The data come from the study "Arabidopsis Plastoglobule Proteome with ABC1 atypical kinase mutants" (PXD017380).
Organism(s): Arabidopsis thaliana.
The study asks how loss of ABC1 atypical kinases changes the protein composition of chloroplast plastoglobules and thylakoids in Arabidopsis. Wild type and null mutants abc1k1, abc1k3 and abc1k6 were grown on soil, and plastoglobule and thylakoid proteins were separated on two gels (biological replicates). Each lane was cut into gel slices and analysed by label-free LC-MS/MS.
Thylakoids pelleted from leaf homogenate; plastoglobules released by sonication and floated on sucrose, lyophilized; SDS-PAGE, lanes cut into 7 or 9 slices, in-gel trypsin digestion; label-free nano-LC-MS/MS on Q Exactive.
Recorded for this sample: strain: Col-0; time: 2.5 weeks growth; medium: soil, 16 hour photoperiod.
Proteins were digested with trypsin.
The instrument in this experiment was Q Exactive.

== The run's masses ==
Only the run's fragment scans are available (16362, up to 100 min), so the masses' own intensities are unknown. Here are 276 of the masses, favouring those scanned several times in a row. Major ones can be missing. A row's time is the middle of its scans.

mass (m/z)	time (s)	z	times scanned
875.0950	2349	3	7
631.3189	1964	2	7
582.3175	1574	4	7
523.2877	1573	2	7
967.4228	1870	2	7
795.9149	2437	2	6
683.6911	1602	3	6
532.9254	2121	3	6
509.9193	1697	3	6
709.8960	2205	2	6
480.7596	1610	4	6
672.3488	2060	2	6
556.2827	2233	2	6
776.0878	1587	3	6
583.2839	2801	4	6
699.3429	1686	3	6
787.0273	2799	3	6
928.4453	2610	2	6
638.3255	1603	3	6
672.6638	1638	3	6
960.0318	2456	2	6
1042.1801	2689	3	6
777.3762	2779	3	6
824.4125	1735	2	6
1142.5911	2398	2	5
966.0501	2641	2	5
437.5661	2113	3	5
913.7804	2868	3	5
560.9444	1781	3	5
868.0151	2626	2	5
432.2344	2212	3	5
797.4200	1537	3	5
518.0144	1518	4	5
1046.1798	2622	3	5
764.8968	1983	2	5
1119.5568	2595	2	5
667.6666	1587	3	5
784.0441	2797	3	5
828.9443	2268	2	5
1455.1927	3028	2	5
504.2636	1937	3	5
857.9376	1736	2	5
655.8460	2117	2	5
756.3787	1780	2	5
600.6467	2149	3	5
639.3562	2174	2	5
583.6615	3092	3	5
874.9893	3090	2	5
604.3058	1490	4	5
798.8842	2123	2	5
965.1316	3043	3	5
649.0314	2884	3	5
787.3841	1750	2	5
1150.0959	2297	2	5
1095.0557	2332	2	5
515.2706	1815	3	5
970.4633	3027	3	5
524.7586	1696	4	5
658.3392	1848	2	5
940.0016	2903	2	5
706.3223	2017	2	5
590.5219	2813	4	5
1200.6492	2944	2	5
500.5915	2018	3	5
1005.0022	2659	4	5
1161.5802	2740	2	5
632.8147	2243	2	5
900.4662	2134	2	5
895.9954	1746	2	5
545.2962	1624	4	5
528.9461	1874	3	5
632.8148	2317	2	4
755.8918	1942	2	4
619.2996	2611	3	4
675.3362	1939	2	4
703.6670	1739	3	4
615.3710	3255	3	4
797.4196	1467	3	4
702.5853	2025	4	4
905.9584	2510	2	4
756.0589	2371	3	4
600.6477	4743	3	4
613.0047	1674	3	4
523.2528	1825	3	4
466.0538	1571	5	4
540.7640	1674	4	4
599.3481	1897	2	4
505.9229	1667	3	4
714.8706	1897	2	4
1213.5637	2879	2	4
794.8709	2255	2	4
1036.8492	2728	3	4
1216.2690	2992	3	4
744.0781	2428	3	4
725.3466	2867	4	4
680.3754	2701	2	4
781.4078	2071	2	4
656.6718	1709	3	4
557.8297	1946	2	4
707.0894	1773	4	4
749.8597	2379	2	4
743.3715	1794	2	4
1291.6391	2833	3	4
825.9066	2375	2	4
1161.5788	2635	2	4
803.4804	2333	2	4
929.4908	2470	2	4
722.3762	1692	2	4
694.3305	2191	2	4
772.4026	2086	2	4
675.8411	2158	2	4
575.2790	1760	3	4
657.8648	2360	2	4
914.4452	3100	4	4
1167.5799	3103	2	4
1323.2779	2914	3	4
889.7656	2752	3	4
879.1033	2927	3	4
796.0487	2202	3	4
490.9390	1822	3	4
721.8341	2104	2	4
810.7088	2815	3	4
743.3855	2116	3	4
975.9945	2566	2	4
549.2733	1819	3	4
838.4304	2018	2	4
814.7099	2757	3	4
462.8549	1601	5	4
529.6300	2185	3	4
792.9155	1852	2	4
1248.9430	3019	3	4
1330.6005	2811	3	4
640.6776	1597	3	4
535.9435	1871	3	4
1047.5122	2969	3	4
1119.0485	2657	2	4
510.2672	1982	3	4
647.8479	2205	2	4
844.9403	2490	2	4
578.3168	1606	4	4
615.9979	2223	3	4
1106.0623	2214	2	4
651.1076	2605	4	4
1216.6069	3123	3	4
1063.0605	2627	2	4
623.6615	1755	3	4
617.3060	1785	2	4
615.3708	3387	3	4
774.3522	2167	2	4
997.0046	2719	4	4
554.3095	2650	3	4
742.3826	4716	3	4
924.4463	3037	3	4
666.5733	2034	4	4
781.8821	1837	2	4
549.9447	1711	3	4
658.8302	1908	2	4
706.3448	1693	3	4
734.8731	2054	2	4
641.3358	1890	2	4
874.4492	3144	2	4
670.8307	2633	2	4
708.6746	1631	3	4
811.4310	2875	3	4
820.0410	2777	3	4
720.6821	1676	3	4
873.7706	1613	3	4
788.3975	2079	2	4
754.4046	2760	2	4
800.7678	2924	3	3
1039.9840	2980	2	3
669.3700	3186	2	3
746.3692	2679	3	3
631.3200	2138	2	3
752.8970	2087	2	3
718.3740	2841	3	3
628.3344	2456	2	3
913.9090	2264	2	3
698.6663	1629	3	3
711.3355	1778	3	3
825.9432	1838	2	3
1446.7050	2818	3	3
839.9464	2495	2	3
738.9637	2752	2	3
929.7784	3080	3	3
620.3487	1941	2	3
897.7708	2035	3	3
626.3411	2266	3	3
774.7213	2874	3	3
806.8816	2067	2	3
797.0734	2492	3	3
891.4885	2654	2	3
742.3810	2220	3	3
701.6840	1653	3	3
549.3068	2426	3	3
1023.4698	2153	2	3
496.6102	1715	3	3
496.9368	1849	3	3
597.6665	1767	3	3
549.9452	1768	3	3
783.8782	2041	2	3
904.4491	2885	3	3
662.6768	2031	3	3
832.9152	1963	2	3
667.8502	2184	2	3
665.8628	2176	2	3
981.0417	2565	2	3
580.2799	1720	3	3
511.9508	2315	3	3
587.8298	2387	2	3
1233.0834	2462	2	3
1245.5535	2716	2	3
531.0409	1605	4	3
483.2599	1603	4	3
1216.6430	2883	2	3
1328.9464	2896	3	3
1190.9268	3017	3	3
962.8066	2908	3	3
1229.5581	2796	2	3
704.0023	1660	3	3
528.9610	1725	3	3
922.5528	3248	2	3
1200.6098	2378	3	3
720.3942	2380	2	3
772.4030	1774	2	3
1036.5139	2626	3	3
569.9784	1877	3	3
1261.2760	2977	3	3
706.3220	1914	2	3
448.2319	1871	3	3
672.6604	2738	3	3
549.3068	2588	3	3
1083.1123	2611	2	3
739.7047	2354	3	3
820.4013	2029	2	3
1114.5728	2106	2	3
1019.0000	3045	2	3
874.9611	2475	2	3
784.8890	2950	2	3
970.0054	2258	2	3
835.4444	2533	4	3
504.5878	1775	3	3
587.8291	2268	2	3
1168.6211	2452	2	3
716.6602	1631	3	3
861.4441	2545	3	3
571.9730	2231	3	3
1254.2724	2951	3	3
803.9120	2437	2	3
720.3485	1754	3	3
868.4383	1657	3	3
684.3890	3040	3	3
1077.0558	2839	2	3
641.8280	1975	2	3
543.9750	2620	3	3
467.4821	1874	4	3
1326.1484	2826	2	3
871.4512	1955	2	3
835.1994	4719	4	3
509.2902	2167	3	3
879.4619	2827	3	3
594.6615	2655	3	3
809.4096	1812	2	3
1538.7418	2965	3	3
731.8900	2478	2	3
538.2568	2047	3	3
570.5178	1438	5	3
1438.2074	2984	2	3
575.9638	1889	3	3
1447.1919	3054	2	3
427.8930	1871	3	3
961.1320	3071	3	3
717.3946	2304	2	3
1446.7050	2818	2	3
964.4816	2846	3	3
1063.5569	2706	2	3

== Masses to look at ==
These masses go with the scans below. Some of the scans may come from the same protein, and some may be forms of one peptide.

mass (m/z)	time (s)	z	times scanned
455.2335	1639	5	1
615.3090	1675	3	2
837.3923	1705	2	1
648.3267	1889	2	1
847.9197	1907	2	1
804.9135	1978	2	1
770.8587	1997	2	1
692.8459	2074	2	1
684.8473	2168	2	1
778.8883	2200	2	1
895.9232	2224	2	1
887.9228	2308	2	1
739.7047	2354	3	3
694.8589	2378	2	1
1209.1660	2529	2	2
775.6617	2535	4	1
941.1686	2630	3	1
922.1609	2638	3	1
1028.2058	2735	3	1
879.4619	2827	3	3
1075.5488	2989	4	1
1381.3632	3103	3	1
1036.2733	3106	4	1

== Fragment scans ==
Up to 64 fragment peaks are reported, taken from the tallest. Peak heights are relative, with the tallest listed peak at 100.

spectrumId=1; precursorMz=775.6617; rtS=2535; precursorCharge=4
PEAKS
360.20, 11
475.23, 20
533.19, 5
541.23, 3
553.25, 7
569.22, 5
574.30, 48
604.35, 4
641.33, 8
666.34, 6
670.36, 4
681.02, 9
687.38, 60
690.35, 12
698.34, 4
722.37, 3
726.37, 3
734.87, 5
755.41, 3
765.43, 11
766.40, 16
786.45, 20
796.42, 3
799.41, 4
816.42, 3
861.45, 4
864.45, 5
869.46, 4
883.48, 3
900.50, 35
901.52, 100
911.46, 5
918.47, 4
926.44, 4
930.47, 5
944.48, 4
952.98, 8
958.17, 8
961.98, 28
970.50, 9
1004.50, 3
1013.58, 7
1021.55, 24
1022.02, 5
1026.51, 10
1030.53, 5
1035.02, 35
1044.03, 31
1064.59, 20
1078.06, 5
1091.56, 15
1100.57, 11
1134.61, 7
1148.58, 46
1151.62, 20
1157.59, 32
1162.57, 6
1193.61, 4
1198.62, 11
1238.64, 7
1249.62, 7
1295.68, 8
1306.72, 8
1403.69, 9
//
Peptide: QVIDDIVKSSSLQSHTSNFLNVLVDANR - 0.90
Source protein: ATP synthase subunit delta, chloroplastic (ATPD, Q9SSS9)
Ion assignments: 687.38 y6; 574.30 y5; 1148.58 b21-18^2+; 1035.02 b19-18^2+; 900.50 y8; 1157.59 b21^2+; 1044.03 b19^2+; 961.98 b18-17^2+; 475.23 y4; 786.45 y7; 766.40 b7-17; 1091.56 b20-18^2+; 1198.62 b22-17^2+; 765.43 b7-18; 360.20 y3; 1100.57 b20^2+; 970.50 b18^2+; 958.17 y26^3+; 1013.58 y9; 666.34 b6-18; 861.45 b16-17^2+; 670.36 y6-17; 883.48 y8-17

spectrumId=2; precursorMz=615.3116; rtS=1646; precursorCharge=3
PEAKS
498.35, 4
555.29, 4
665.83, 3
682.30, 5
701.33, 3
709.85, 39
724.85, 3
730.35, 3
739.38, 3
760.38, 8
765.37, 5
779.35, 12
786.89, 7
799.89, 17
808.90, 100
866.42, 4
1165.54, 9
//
Peptide: LNPTPRPTTSPC(+57.02)FE(+14.02)GR - 0.30; LNPTPRPTTSPC(+57.02)FEGR(+14.02) - 0.10
Source protein: Probable plastid-lipid-associated protein 13, chloroplastic (PAP13, Q8S9M1), if the peptide is right
Ion assignments (top candidate): 808.90 y14^2+; 709.85 y12^2+; 799.89 y14-18^2+; 779.35 y6; 1165.54 y10; 760.38 y13^2+; 682.30 y5

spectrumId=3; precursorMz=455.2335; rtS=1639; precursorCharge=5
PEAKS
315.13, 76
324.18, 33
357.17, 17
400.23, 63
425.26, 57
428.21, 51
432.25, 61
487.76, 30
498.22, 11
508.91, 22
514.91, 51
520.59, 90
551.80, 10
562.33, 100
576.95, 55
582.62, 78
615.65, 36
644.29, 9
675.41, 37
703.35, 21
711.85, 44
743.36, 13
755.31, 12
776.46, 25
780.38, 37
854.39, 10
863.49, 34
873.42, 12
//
Peptide: AGADIVSVHC(+57.02)E(+14.02)QQSTIHLHR - 0.85
Source protein: Ribulose-5-phosphate-3-epimerase, chloroplastic (RPE, Q9SAU2)
Ion assignments: 562.33 y4; 520.59 y12^3+; 582.62 y14^3+; 315.13 b4; 432.25 y7^2+; 425.26 y3; 428.21 b5; 711.85 y11^2+; 675.41 y5; 780.38 y12^2+; 615.65 y15^3+; 863.49 y7; 487.76 y8-17^2+; 776.46 y6; 703.35 y11-17^2+; 873.42 y14^2+; 551.80 y9-17^2+

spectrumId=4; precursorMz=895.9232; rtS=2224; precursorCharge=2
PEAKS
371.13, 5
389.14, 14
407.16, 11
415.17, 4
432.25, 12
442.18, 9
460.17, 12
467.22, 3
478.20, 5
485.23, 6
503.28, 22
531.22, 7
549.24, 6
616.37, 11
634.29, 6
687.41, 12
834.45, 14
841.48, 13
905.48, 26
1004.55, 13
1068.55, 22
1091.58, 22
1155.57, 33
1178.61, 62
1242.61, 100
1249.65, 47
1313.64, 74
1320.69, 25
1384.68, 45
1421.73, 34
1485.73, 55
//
Peptide: M(+15.99)SATAASSYAM(+15.99)ALADVAK - 0.99
Source protein: ATP synthase subunit delta, chloroplastic (ATPD, Q9SSS9)
Ion assignments: 1242.61 y12; 1313.64 y13; 1178.61 y12-64; 1485.73 y15; 1249.65 y13-64; 1384.68 y14; 1421.73 y15-64; 1155.57 y11; 905.48 y9; 1320.69 y14-64; 1068.55 y10; 1091.58 y11-64; 503.28 y5; 834.45 y8; 841.48 y9-64; 1004.55 y10-64; 687.41 y7; 432.25 y4; 407.16 b4; 616.37 y6; 531.22 b6-18; 549.24 b6; 478.20 b5

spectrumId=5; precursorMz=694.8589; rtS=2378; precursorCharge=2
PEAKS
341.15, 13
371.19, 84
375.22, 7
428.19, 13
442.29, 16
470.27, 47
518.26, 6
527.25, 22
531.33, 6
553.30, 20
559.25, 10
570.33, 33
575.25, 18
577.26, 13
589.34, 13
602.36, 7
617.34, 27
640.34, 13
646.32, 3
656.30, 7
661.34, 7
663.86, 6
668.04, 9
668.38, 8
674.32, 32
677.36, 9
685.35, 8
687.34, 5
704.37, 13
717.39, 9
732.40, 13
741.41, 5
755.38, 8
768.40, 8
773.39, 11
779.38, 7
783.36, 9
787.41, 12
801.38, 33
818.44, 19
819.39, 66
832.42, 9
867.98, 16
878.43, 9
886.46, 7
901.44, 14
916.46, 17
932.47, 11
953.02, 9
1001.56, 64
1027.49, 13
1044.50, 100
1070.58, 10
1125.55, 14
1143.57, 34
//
Peptide: LEQVFSDPQVLN - 0.99
Source protein: ATP synthase subunit delta, chloroplastic (ATPD, Q9SSS9)
Ion assignments: 1044.50 b9; 371.19 b3; 819.39 b7; 470.27 b4; 1143.57 b10; 570.33 y5; 801.38 b7-18; 617.34 b5; 553.30 y5-17; 916.46 b8; 1125.55 b10-18; 901.44 y8-18; 704.37 b6; 589.34 a5; 1027.49 b9-17; 341.15 internal-DPQ; 755.38 y7-17; 685.35 y6; 687.34 b6-17

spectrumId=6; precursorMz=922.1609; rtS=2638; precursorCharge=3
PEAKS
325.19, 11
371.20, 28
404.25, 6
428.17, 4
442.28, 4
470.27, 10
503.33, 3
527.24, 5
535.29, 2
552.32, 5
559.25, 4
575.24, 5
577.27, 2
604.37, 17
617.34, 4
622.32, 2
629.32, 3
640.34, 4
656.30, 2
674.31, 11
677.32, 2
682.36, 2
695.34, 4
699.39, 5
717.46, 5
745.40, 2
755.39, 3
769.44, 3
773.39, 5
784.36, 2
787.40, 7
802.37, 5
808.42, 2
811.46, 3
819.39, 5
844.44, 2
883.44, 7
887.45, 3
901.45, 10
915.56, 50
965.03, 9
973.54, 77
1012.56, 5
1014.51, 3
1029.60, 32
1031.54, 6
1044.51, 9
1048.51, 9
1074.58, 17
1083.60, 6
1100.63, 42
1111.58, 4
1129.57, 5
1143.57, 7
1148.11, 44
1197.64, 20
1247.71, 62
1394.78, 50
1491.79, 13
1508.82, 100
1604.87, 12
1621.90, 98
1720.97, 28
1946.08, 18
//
Against scan 5, the neutral mass is about 1375.76 Da heavier. Recurring here: that scan's b5, b7, b9 and b10. Shifted by that mass: scan 5's y5 to 1946.08 (y17 here).
Peptide: LEQVFSDPQVLNFFANPTITVEKK - 0.99
Source protein: ATP synthase subunit delta, chloroplastic (ATPD, Q9SSS9)
Ion assignments: 1508.82 y13; 1621.90 y14; 973.54 y17^2+; 1247.71 y11; 915.56 y8; 1394.78 y12; 1148.11 y20^2+; 1100.63 y10; 1029.60 y9; 1720.97 y15; 1197.64 y21^2+; 1946.08 y17; 1074.58 y19^2+; 604.37 y5; 1491.79 y13-17; 1604.87 y14-17; 325.19 internal-PQV; 965.03 y17-17^2+; 1044.51 b9; 1143.57 b10; 404.25 y3; 1083.60 y10-17; 819.39 b7; 699.39 internal-PQVLNF; 717.46 y6; 1012.56 y9-17; 552.32 internal-PQVLN; 802.37 b7-17; 617.34 b5; 503.33 y4; 811.46 y14^2+

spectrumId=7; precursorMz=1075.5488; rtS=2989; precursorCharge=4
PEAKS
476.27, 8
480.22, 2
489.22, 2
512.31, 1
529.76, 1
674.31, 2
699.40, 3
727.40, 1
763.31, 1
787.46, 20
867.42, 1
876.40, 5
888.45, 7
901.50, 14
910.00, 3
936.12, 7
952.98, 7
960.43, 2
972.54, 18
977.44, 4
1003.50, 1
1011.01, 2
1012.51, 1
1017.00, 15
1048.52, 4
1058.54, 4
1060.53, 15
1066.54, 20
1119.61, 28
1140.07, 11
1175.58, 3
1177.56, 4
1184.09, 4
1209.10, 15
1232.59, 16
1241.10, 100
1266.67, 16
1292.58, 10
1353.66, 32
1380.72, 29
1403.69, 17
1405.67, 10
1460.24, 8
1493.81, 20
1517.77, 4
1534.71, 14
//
Peptide: RNDTM(+15.99)ELTVTDIEKLEQVFSDPQVLNFFANPTITVEK at M+1 - 0.85
Source protein: ATP synthase subunit delta, chloroplastic (ATPD, Q9SSS9)
Ion assignments: 1241.10 b21^2+; 1353.66 b23^2+; 1380.72 y12; 1119.61 y10; 1493.81 y13; 1066.54 b18^2+; 787.46 y7; 972.54 y9; 1232.59 b21-17^2+; 1266.67 y11; 1060.53 b27^3+; 1017.00 b17^2+; 1534.71 b13; 901.50 y8; 1140.07 b19^2+; 1292.58 b11; 1405.67 b12; 476.27 y4; 888.45 b15^2+; 952.98 b16^2+; 876.40 b7; 1177.56 b10; 977.44 b8; 489.22 b8^2+; 480.22 b8-18^2+; 529.76 b9-18^2+; 763.31 b6; 1012.51 b9-64; 512.31 internal-PTITV

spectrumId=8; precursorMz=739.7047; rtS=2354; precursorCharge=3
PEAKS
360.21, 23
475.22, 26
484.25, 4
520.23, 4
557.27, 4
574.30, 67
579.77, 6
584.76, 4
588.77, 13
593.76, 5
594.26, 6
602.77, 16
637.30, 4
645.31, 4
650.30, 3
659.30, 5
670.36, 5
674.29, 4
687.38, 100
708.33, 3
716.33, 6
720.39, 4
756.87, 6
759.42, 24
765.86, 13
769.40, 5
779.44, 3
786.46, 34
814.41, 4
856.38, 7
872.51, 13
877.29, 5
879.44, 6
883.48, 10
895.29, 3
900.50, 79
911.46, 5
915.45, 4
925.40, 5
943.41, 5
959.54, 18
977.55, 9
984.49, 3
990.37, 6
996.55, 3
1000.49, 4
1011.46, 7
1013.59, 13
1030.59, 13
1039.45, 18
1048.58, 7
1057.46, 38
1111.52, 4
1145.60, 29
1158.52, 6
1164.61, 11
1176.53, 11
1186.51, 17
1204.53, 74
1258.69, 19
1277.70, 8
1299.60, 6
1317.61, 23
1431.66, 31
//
Peptide: SSSLQSHT(+27.99)SNFLNVLVDANR - 0.25; SSSLQS(+27.99)HTSNFLNVLVDANR - 0.15; SS(+27.99)SLQSHTSNFLNVLVDANR - 0.15; SSS(+27.99)LQSHTSNFLNVLVDANR - 0.15
Source protein: ATP synthase subunit delta, chloroplastic (ATPD, Q9SSS9), if the peptide is right
Ion assignments (top candidate): 687.38 y6; 900.50 y8; 1204.53 b11; 574.30 y5; 1057.46 b10; 786.46 y7; 1431.66 b13; 1317.61 b12; 1039.45 b10-18; 1186.51 b11-18; 602.77 b11^2+; 765.86 b14^2+; 1176.53 a11; 883.48 y8-17; 856.38 b8; 1299.60 b12-18; 716.33 b13^2+; 594.26 b11-17^2+; 756.87 b14-18^2+; 659.30 b12^2+; 943.41 b9; 593.76 b11-18^2+; 670.36 y6-17; 925.40 b9-18; 520.23 b10-18^2+; 814.41 y14^2+; 557.27 y5-17; 650.30 b12-18^2+; 996.55 y9-17

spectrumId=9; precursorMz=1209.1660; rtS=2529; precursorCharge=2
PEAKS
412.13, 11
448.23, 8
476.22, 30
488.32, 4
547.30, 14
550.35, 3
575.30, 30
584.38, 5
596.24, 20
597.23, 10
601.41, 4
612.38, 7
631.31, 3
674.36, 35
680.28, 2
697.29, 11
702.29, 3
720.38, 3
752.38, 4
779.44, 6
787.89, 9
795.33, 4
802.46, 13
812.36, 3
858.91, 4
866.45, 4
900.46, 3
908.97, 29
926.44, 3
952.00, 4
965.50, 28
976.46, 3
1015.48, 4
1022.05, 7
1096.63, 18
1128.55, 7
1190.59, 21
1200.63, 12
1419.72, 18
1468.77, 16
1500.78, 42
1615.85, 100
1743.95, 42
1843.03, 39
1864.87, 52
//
Peptide: no peptide assigned

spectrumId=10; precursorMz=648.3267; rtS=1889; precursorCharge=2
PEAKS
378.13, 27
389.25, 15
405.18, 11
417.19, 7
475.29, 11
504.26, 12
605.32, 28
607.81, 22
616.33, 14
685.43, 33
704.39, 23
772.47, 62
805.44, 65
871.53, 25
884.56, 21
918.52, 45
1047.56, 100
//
Peptide: TM(+15.99)ELTVTDIEK - 0.99
Source protein: ATP synthase subunit delta, chloroplastic (ATPD, Q9SSS9)
Ion assignments: 1047.56 y9; 805.44 y7; 918.52 y8; 605.32 y5; 378.13 b3; 704.39 y6; 389.25 y3; 616.33 precursor-64^2+

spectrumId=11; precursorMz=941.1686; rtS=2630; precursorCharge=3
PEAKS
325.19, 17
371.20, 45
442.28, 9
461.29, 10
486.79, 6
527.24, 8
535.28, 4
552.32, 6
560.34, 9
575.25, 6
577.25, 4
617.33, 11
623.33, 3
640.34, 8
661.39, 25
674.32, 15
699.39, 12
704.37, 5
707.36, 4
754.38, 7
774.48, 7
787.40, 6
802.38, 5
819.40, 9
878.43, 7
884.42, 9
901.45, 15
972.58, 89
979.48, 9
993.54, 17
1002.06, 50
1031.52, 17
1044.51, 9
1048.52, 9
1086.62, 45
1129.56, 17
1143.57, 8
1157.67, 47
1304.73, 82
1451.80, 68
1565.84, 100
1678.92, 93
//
Relative to scan 6, this peptide measures about 57.02 Da heavier. Shared peaks include that scan's b5, b7, b9 and b10. Moved by the same mass: that scan's y4 to 560.34, y5 to 661.39, y6 to 774.48, y8 to 972.58, y9 to 1086.62.
Peptide: LEQVFSDPQVLNFFANPTITVEK(+57.02)K - 0.60; LEQVFSDPQVLNFFANPTITVE(+57.02)KK - 0.10; LEQVFSDPQVLNFFANPTITVEKK(+57.02) - 0.05
Source protein: ATP synthase subunit delta, chloroplastic (ATPD, Q9SSS9), if the peptide is right
Ion assignments (top candidate): 1565.84 y13; 1678.92 y14; 972.58 y8; 1304.73 y11; 1451.80 y12; 1002.06 y17^2+; 1157.67 y10; 1086.62 y9; 371.20 b3; 661.39 y5; 993.54 y17-17^2+; 699.39 internal-PQVLNF; 617.33 b5; 819.40 b7; 560.34 y4; 1044.51 b9; 1143.57 b10; 774.48 y6; 552.32 internal-PQVLN; 486.79 y8^2+; 704.37 b6

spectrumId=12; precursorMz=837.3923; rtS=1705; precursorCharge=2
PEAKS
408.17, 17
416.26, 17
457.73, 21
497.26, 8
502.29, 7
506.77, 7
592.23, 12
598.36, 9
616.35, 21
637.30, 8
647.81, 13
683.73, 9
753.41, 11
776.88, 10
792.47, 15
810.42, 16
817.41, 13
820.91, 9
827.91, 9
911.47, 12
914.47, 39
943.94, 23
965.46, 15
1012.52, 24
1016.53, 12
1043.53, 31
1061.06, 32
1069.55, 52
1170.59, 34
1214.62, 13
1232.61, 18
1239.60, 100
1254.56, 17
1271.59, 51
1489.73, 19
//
Peptide: EDVC(+57.02)TGTTGHNEVVR - 0.90
Source protein: Peptide methionine sulfoxide reductase A4, chloroplastic (MSR4, P54150)
Ion assignments: 1069.55 y10; 1170.59 y11; 1012.52 y9; 616.35 y5; 810.42 y7; 911.47 y8; 753.41 y6; 502.29 y4

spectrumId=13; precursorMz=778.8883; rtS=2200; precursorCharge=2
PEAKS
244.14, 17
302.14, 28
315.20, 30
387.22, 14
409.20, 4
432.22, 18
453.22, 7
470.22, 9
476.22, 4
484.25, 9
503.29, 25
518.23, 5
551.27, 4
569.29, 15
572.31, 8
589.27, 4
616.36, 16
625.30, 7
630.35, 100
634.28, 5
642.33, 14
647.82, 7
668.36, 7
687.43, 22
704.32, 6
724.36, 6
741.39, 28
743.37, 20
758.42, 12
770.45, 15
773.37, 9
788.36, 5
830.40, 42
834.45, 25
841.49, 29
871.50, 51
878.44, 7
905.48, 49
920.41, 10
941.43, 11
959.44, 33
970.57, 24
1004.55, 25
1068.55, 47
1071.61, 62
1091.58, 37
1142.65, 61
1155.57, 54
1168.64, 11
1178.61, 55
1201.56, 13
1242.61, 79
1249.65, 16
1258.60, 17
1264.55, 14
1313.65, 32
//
Relative to scan 4, this peptide measures about 234.07 Da lighter. Shared peaks include that scan's y5, y6, y8, y9, y10, y11, y12 and y13.
Peptide: ATAASSYAM(+15.99)ALADVAK - 0.99
Source protein: ATP synthase subunit delta, chloroplastic (ATPD, Q9SSS9)
Ion assignments: 1242.61 y12; 1178.61 y12-64; 1155.57 y11; 905.48 y9; 1068.55 y10; 1091.58 y11-64; 1313.65 y13; 1004.55 y10-64; 503.29 y5; 834.45 y8; 743.37 y15^2+; 1249.65 y13-64; 616.36 y6; 569.29 y11-18^2+; 770.45 y8-64; 634.28 b7-18

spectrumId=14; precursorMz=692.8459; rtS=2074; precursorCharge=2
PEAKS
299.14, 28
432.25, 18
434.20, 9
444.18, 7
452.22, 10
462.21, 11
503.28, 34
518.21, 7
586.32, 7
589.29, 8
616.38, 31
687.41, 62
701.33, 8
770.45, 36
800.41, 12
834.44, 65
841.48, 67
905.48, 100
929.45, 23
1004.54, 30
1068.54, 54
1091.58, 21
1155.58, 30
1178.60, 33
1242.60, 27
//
Relative to scan 13, the neutral mass is about 172.08 Da lighter. Shared peaks include scan 13's y5, y8, y9, y10, y11 and y12.
Peptide: AASSYAM(+15.99)ALADVAK - 0.99
Source protein: ATP synthase subunit delta, chloroplastic (ATPD, Q9SSS9)
Ion assignments: 905.48 y9; 841.48 y9-64; 834.44 y8; 687.41 y7; 1068.54 y10; 770.45 y8-64; 503.28 y5; 1178.60 y12-64; 1004.54 y10-64; 1155.58 y11; 1242.60 y12; 1091.58 y11-64; 432.25 y4

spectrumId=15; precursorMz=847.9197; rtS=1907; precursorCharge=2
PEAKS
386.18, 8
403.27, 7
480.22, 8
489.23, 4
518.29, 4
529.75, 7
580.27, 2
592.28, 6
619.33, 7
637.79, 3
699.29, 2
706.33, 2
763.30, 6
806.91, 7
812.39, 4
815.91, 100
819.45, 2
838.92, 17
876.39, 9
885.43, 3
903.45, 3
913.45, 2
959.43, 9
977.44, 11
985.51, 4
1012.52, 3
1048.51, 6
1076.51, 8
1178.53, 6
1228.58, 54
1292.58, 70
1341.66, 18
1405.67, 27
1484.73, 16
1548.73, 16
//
Peptide: RNDTM(+15.99)ELTVTDIE(+14.02)K - 0.90
Source protein: ATP synthase subunit delta, chloroplastic (ATPD, Q9SSS9)
Ion assignments: 1292.58 b11; 1228.58 b11-64; 1405.67 b12; 838.92 precursor-18^2+; 1484.73 b13-64; 1548.73 b13; 977.44 b8; 876.39 b7; 959.43 b8-18; 480.22 b8-18^2+; 1076.51 b9; 386.18 b3; 619.33 y5; 529.75 b9-18^2+; 763.30 b6; 1048.51 a9; 518.29 y4; 489.23 b8^2+; 812.39 b7-64; 637.79 b11-18^2+; 580.27 b10-18^2+; 819.45 y7

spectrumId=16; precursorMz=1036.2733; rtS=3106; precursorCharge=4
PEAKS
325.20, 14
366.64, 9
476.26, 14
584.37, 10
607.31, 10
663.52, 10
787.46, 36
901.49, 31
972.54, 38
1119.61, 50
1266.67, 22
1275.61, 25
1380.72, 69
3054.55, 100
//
Peptide: NDTM(+15.99)ELTVTDIEKLEQVFSDPQVLNFFANPTITVEK - 0.60
Source protein: ATP synthase subunit delta, chloroplastic (ATPD, Q9SSS9), if the peptide is right
Ion assignments: 1380.72 y12; 1119.61 y10; 972.54 y9; 787.46 y7; 901.49 y8; 1275.61 b22^2+; 1266.67 y11; 476.26 y4

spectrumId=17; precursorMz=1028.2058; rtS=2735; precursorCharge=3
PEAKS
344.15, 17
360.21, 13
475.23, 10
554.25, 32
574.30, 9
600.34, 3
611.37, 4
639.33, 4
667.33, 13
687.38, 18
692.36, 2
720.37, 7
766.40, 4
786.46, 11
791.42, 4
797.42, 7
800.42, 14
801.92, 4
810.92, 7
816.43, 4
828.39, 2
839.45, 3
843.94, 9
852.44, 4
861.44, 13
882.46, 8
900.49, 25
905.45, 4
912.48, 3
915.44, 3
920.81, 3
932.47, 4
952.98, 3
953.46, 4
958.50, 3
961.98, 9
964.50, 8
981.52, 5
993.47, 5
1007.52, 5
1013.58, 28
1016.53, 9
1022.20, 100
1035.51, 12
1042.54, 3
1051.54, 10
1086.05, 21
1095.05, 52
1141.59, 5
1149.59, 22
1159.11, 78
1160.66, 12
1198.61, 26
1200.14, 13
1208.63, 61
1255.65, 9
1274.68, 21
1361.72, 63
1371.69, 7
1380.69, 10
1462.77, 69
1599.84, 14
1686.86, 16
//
Against scan 1, this peptide measures about 17.02 Da lighter. Shared peaks include scan 1's y4, y5, y6, y7, y8 and y9. Shifted by that mass, divided by the ion's charge: scan 1's b18^2+ to 961.98, b19^2+ to 1035.51.
Peptide: (-17.03)-QVIDDIVKSSSLQSHTSNFLNVLVDANR - 0.99
Source protein: ATP synthase subunit delta, chloroplastic (ATPD, Q9SSS9)
Ion assignments: 1022.20 precursor-18^3+; 1159.11 y21^2+; 1462.77 y13; 1361.72 y12; 1208.63 y22^2+; 1095.05 y20^2+; 554.25 b5; 1013.58 y9; 1198.61 b22^2+; 900.49 y8; 1274.68 y11; 1086.05 y20-18^2+; 687.38 y6; 1686.86 y15; 1599.84 y14; 800.42 y14^2+; 1200.14 y22-17^2+; 667.33 b6; 861.44 b16^2+; 1035.51 b19^2+; 786.46 y7; 475.23 y4; 1051.54 y19^2+; 843.94 y15^2+; 574.30 y5; 961.98 b18^2+; 964.50 y17^2+; 810.92 b15^2+; 1371.69 y25-17^2+; 981.52 b9; 766.40 b7; 953.46 b18-17^2+; 639.33 a6; 852.44 b16-18^2+; 801.92 b15-18^2+; 791.42 y14-18^2+; 1042.54 y19-18^2+; 952.98 b18-18^2+

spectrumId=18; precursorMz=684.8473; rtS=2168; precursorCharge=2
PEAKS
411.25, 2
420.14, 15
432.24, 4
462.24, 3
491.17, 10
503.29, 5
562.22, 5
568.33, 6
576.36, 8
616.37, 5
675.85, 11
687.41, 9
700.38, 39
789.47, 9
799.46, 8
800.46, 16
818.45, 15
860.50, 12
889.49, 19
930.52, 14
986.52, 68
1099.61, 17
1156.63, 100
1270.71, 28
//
Relative to scan 14, the neutral mass is about 16.00 Da lighter. The peaks in common include that scan's y4, y5 and y7. Shifted by that mass: scan 14's y8 to 818.45, y9 to 889.49.
Peptide: AASSYAMALADVAK - 0.90
Source protein: ATP synthase subunit delta, chloroplastic (ATPD, Q9SSS9)
Ion assignments: 889.49 y9; 818.45 y8; 675.85 precursor-18^2+; 687.41 y7; 503.29 y5; 616.37 y6; 432.24 y4

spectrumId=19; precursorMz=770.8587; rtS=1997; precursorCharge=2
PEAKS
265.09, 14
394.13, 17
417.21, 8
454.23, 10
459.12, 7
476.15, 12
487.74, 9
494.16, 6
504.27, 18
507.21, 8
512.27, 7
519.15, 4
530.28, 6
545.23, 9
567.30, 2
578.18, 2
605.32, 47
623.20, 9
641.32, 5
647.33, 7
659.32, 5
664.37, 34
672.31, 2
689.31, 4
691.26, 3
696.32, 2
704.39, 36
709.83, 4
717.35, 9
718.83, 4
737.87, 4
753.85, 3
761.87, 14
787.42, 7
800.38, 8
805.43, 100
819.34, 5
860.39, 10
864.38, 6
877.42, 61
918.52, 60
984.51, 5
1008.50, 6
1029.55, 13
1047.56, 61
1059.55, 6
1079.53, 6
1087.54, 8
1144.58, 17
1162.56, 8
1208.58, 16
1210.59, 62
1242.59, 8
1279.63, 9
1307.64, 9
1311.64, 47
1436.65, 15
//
Compared with scan 10, this peptide measures about 245.06 Da heavier. Shared peaks include scan 10's y5, y6, y7, y8 and y9. Shifted by that mass: scan 10's b3 to 623.20 (b5 here).
Peptide: NDTM(+31.99)ELTVTDIEK - 0.90
Source protein: ATP synthase subunit delta, chloroplastic (ATPD, Q9SSS9)
Ion assignments: 805.43 y7; 1210.59 y10; 1047.56 y9; 918.52 y8; 1311.64 y11; 605.32 y5; 704.39 y6; 504.27 y4; 394.13 internal-TM(+31.99)E; 265.09 internal-TM(+31.99); 1029.55 y9-18; 476.15 b4-18; 623.20 b5; 787.42 y7-18; 647.33 y11-18^2+; 494.16 b4

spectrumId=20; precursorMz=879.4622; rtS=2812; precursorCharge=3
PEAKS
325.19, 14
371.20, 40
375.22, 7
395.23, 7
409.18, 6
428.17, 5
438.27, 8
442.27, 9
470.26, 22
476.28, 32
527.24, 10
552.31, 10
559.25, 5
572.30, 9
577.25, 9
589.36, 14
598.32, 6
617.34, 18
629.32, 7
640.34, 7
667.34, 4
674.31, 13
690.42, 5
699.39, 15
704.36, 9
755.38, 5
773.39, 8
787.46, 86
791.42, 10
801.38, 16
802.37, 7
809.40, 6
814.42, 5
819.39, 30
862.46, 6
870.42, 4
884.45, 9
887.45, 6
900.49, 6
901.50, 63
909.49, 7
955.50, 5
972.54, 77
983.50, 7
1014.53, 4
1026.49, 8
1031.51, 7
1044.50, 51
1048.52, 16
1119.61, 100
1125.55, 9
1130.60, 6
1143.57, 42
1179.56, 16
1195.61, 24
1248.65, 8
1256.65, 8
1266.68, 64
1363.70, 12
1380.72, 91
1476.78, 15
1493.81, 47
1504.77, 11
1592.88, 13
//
Compared with scan 6, the neutral mass is about 128.10 Da lighter. The peaks in common include scan 6's b5, b7, b9 and b10. Shifted by that mass: that scan's y4 to 375.22 (y3 here), y5 to 476.28 (y4 here), y6 to 589.36 (y5 here), y8 to 787.46 (y7 here), y9 to 901.50 (y8 here).
Peptide: LEQVFSDPQVLNFFANPTITVEK - 0.99
Source protein: ATP synthase subunit delta, chloroplastic (ATPD, Q9SSS9)
Ion assignments: 1119.61 y10; 1380.72 y12; 787.46 y7; 972.54 y9; 1266.68 y11; 901.50 y8; 1044.50 b9; 1493.81 y13; 1143.57 b10; 371.20 b3; 476.28 y4; 819.39 b7; 470.26 b4; 617.34 b5; 801.38 b7-18; 699.39 internal-PQVLNF; 1476.78 y13-17; 325.19 internal-PQV; 589.36 y5; 1592.88 y14; 1363.70 y12-17; 704.36 b6; 1125.55 b10-18; 442.27 a4; 1026.49 b9-18; 438.27 internal-PQVL; 1256.65 b11; 802.37 b7-17; 909.49 y16^2+; 375.22 y3; 900.49 y16-18^2+; 955.50 y9-17

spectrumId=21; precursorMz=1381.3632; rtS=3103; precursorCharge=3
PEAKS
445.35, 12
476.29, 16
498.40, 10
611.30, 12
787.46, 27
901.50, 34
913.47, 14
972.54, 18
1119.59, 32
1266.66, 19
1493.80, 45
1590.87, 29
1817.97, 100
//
Relative to scan 20, the neutral mass is about 1505.70 Da heavier. Recurring here: scan 20's y7, y8, y9, y10, y11 and y13.
Peptide: NDTM(+15.99)ELTVTDIEKLEQVFSDPQVLNFFANPTITVEK - 0.60
Source protein: ATP synthase subunit delta, chloroplastic (ATPD, Q9SSS9), if the peptide is right
Ion assignments: 1817.97 y16; 1493.80 y13; 901.50 y8; 1119.59 y10; 787.46 y7; 1266.66 y11; 972.54 y9

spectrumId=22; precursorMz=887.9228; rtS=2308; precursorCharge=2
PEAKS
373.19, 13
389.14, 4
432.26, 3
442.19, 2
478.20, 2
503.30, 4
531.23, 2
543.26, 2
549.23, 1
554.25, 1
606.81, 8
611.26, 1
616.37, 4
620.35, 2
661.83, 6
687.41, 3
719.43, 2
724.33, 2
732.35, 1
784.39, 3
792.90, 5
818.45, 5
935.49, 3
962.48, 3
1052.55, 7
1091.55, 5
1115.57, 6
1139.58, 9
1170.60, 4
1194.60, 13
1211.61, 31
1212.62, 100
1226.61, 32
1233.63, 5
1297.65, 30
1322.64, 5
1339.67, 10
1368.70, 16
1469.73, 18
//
Against scan 4, this peptide measures about 16.00 Da lighter. Recurring here: that scan's b5, b6, y6 and y7. Moved by the same mass: scan 4's y8 to 818.45, y10 to 1052.55, y11 to 1139.58, y12 to 1226.61, y13 to 1297.65.
Peptide: M(+15.99)SATAASSYAMALADVAK - 0.99
Source protein: ATP synthase subunit delta, chloroplastic (ATPD, Q9SSS9)
Ion assignments: 1226.61 y12; 1297.65 y13; 1469.73 y15; 1368.70 y14; 1139.58 y11; 1052.55 y10; 818.45 y8; 616.37 y6; 687.41 y7; 478.20 b5; 531.23 b6-18; 549.23 b6

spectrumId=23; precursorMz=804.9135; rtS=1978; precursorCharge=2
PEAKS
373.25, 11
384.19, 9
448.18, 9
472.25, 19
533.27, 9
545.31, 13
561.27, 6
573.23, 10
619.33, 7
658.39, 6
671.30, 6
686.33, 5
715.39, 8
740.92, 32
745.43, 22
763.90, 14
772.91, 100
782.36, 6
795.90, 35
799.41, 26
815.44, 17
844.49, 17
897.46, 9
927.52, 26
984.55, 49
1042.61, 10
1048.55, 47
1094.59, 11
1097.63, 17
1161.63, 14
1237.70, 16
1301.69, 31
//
Peptide: DKGM(+15.99)IGM(+15.99)VSIGDVVR - 0.90
Source protein: chorismate mutase (AT9943_LOCUS18837, A0A7G2FDR8)
Ion assignments: 772.91 precursor-64^2+; 984.55 y10-64; 1048.55 y10; 795.90 precursor-18^2+; 1301.69 y13-64; 745.43 y7; 844.49 y8; 1097.63 y11-64; 1161.63 y11; 545.31 y5; 533.27 a5; 384.19 b4-64; 448.18 b4; 561.27 b5; 658.39 y6

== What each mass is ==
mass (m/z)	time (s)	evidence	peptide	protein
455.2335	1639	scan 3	AGADIVSVHC(+57.02)E(+14.02)QQSTIHLHR	RPE
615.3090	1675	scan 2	LNPTPRPTTSPC(+57.02)FE(+14.02)GR (only a guess)	PAP13, if the peptide is right
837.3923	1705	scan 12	EDVC(+57.02)TGTTGHNEVVR	MSR4
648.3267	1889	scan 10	TM(+15.99)ELTVTDIEK	ATPD
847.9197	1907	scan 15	RNDTM(+15.99)ELTVTDIE(+14.02)K	ATPD
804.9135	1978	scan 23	DKGM(+15.99)IGM(+15.99)VSIGDVVR	chorismate mutase (A0A7G2FDR8)
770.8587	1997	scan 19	NDTM(+31.99)ELTVTDIEK	ATPD
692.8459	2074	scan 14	AASSYAM(+15.99)ALADVAK	ATPD
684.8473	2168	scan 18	AASSYAMALADVAK	ATPD
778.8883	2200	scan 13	ATAASSYAM(+15.99)ALADVAK	ATPD
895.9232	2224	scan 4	M(+15.99)SATAASSYAM(+15.99)ALADVAK	ATPD
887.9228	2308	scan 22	M(+15.99)SATAASSYAMALADVAK	ATPD
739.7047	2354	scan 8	SSSLQSHT(+27.99)SNFLNVLVDANR (only a guess)	ATPD, if the peptide is right
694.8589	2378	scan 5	LEQVFSDPQVLN	ATPD
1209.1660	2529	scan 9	unknown	-
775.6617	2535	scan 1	QVIDDIVKSSSLQSHTSNFLNVLVDANR	ATPD
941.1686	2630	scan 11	LEQVFSDPQVLNFFANPTITVEK(+57.02)K (uncertain)	ATPD, if the peptide is right
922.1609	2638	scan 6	LEQVFSDPQVLNFFANPTITVEKK	ATPD
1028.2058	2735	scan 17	(-17.03)-QVIDDIVKSSSLQSHTSNFLNVLVDANR	ATPD
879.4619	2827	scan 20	LEQVFSDPQVLNFFANPTITVEK	ATPD
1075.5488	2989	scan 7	RNDTM(+15.99)ELTVTDIEKLEQVFSDPQVLNFFANPTITVEK at M+1	ATPD
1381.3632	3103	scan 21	NDTM(+15.99)ELTVTDIEKLEQVFSDPQVLNFFANPTITVEK (uncertain)	ATPD, if the peptide is right
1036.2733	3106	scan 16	NDTM(+15.99)ELTVTDIEKLEQVFSDPQVLNFFANPTITVEK (uncertain)	ATPD, if the peptide is right

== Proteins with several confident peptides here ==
- Scans 1, 4, 5, 6, 7, 10, 13, 14, 15, 17, 18, 19, 20 and 22: 11 peptides of ATP synthase subunit delta, chloroplastic (ATPD, Q9SSS9). These scans cover residues 47-102 and 104-131 of its 234 residues. Scans 8, 11, 16 and 21 may belong here too.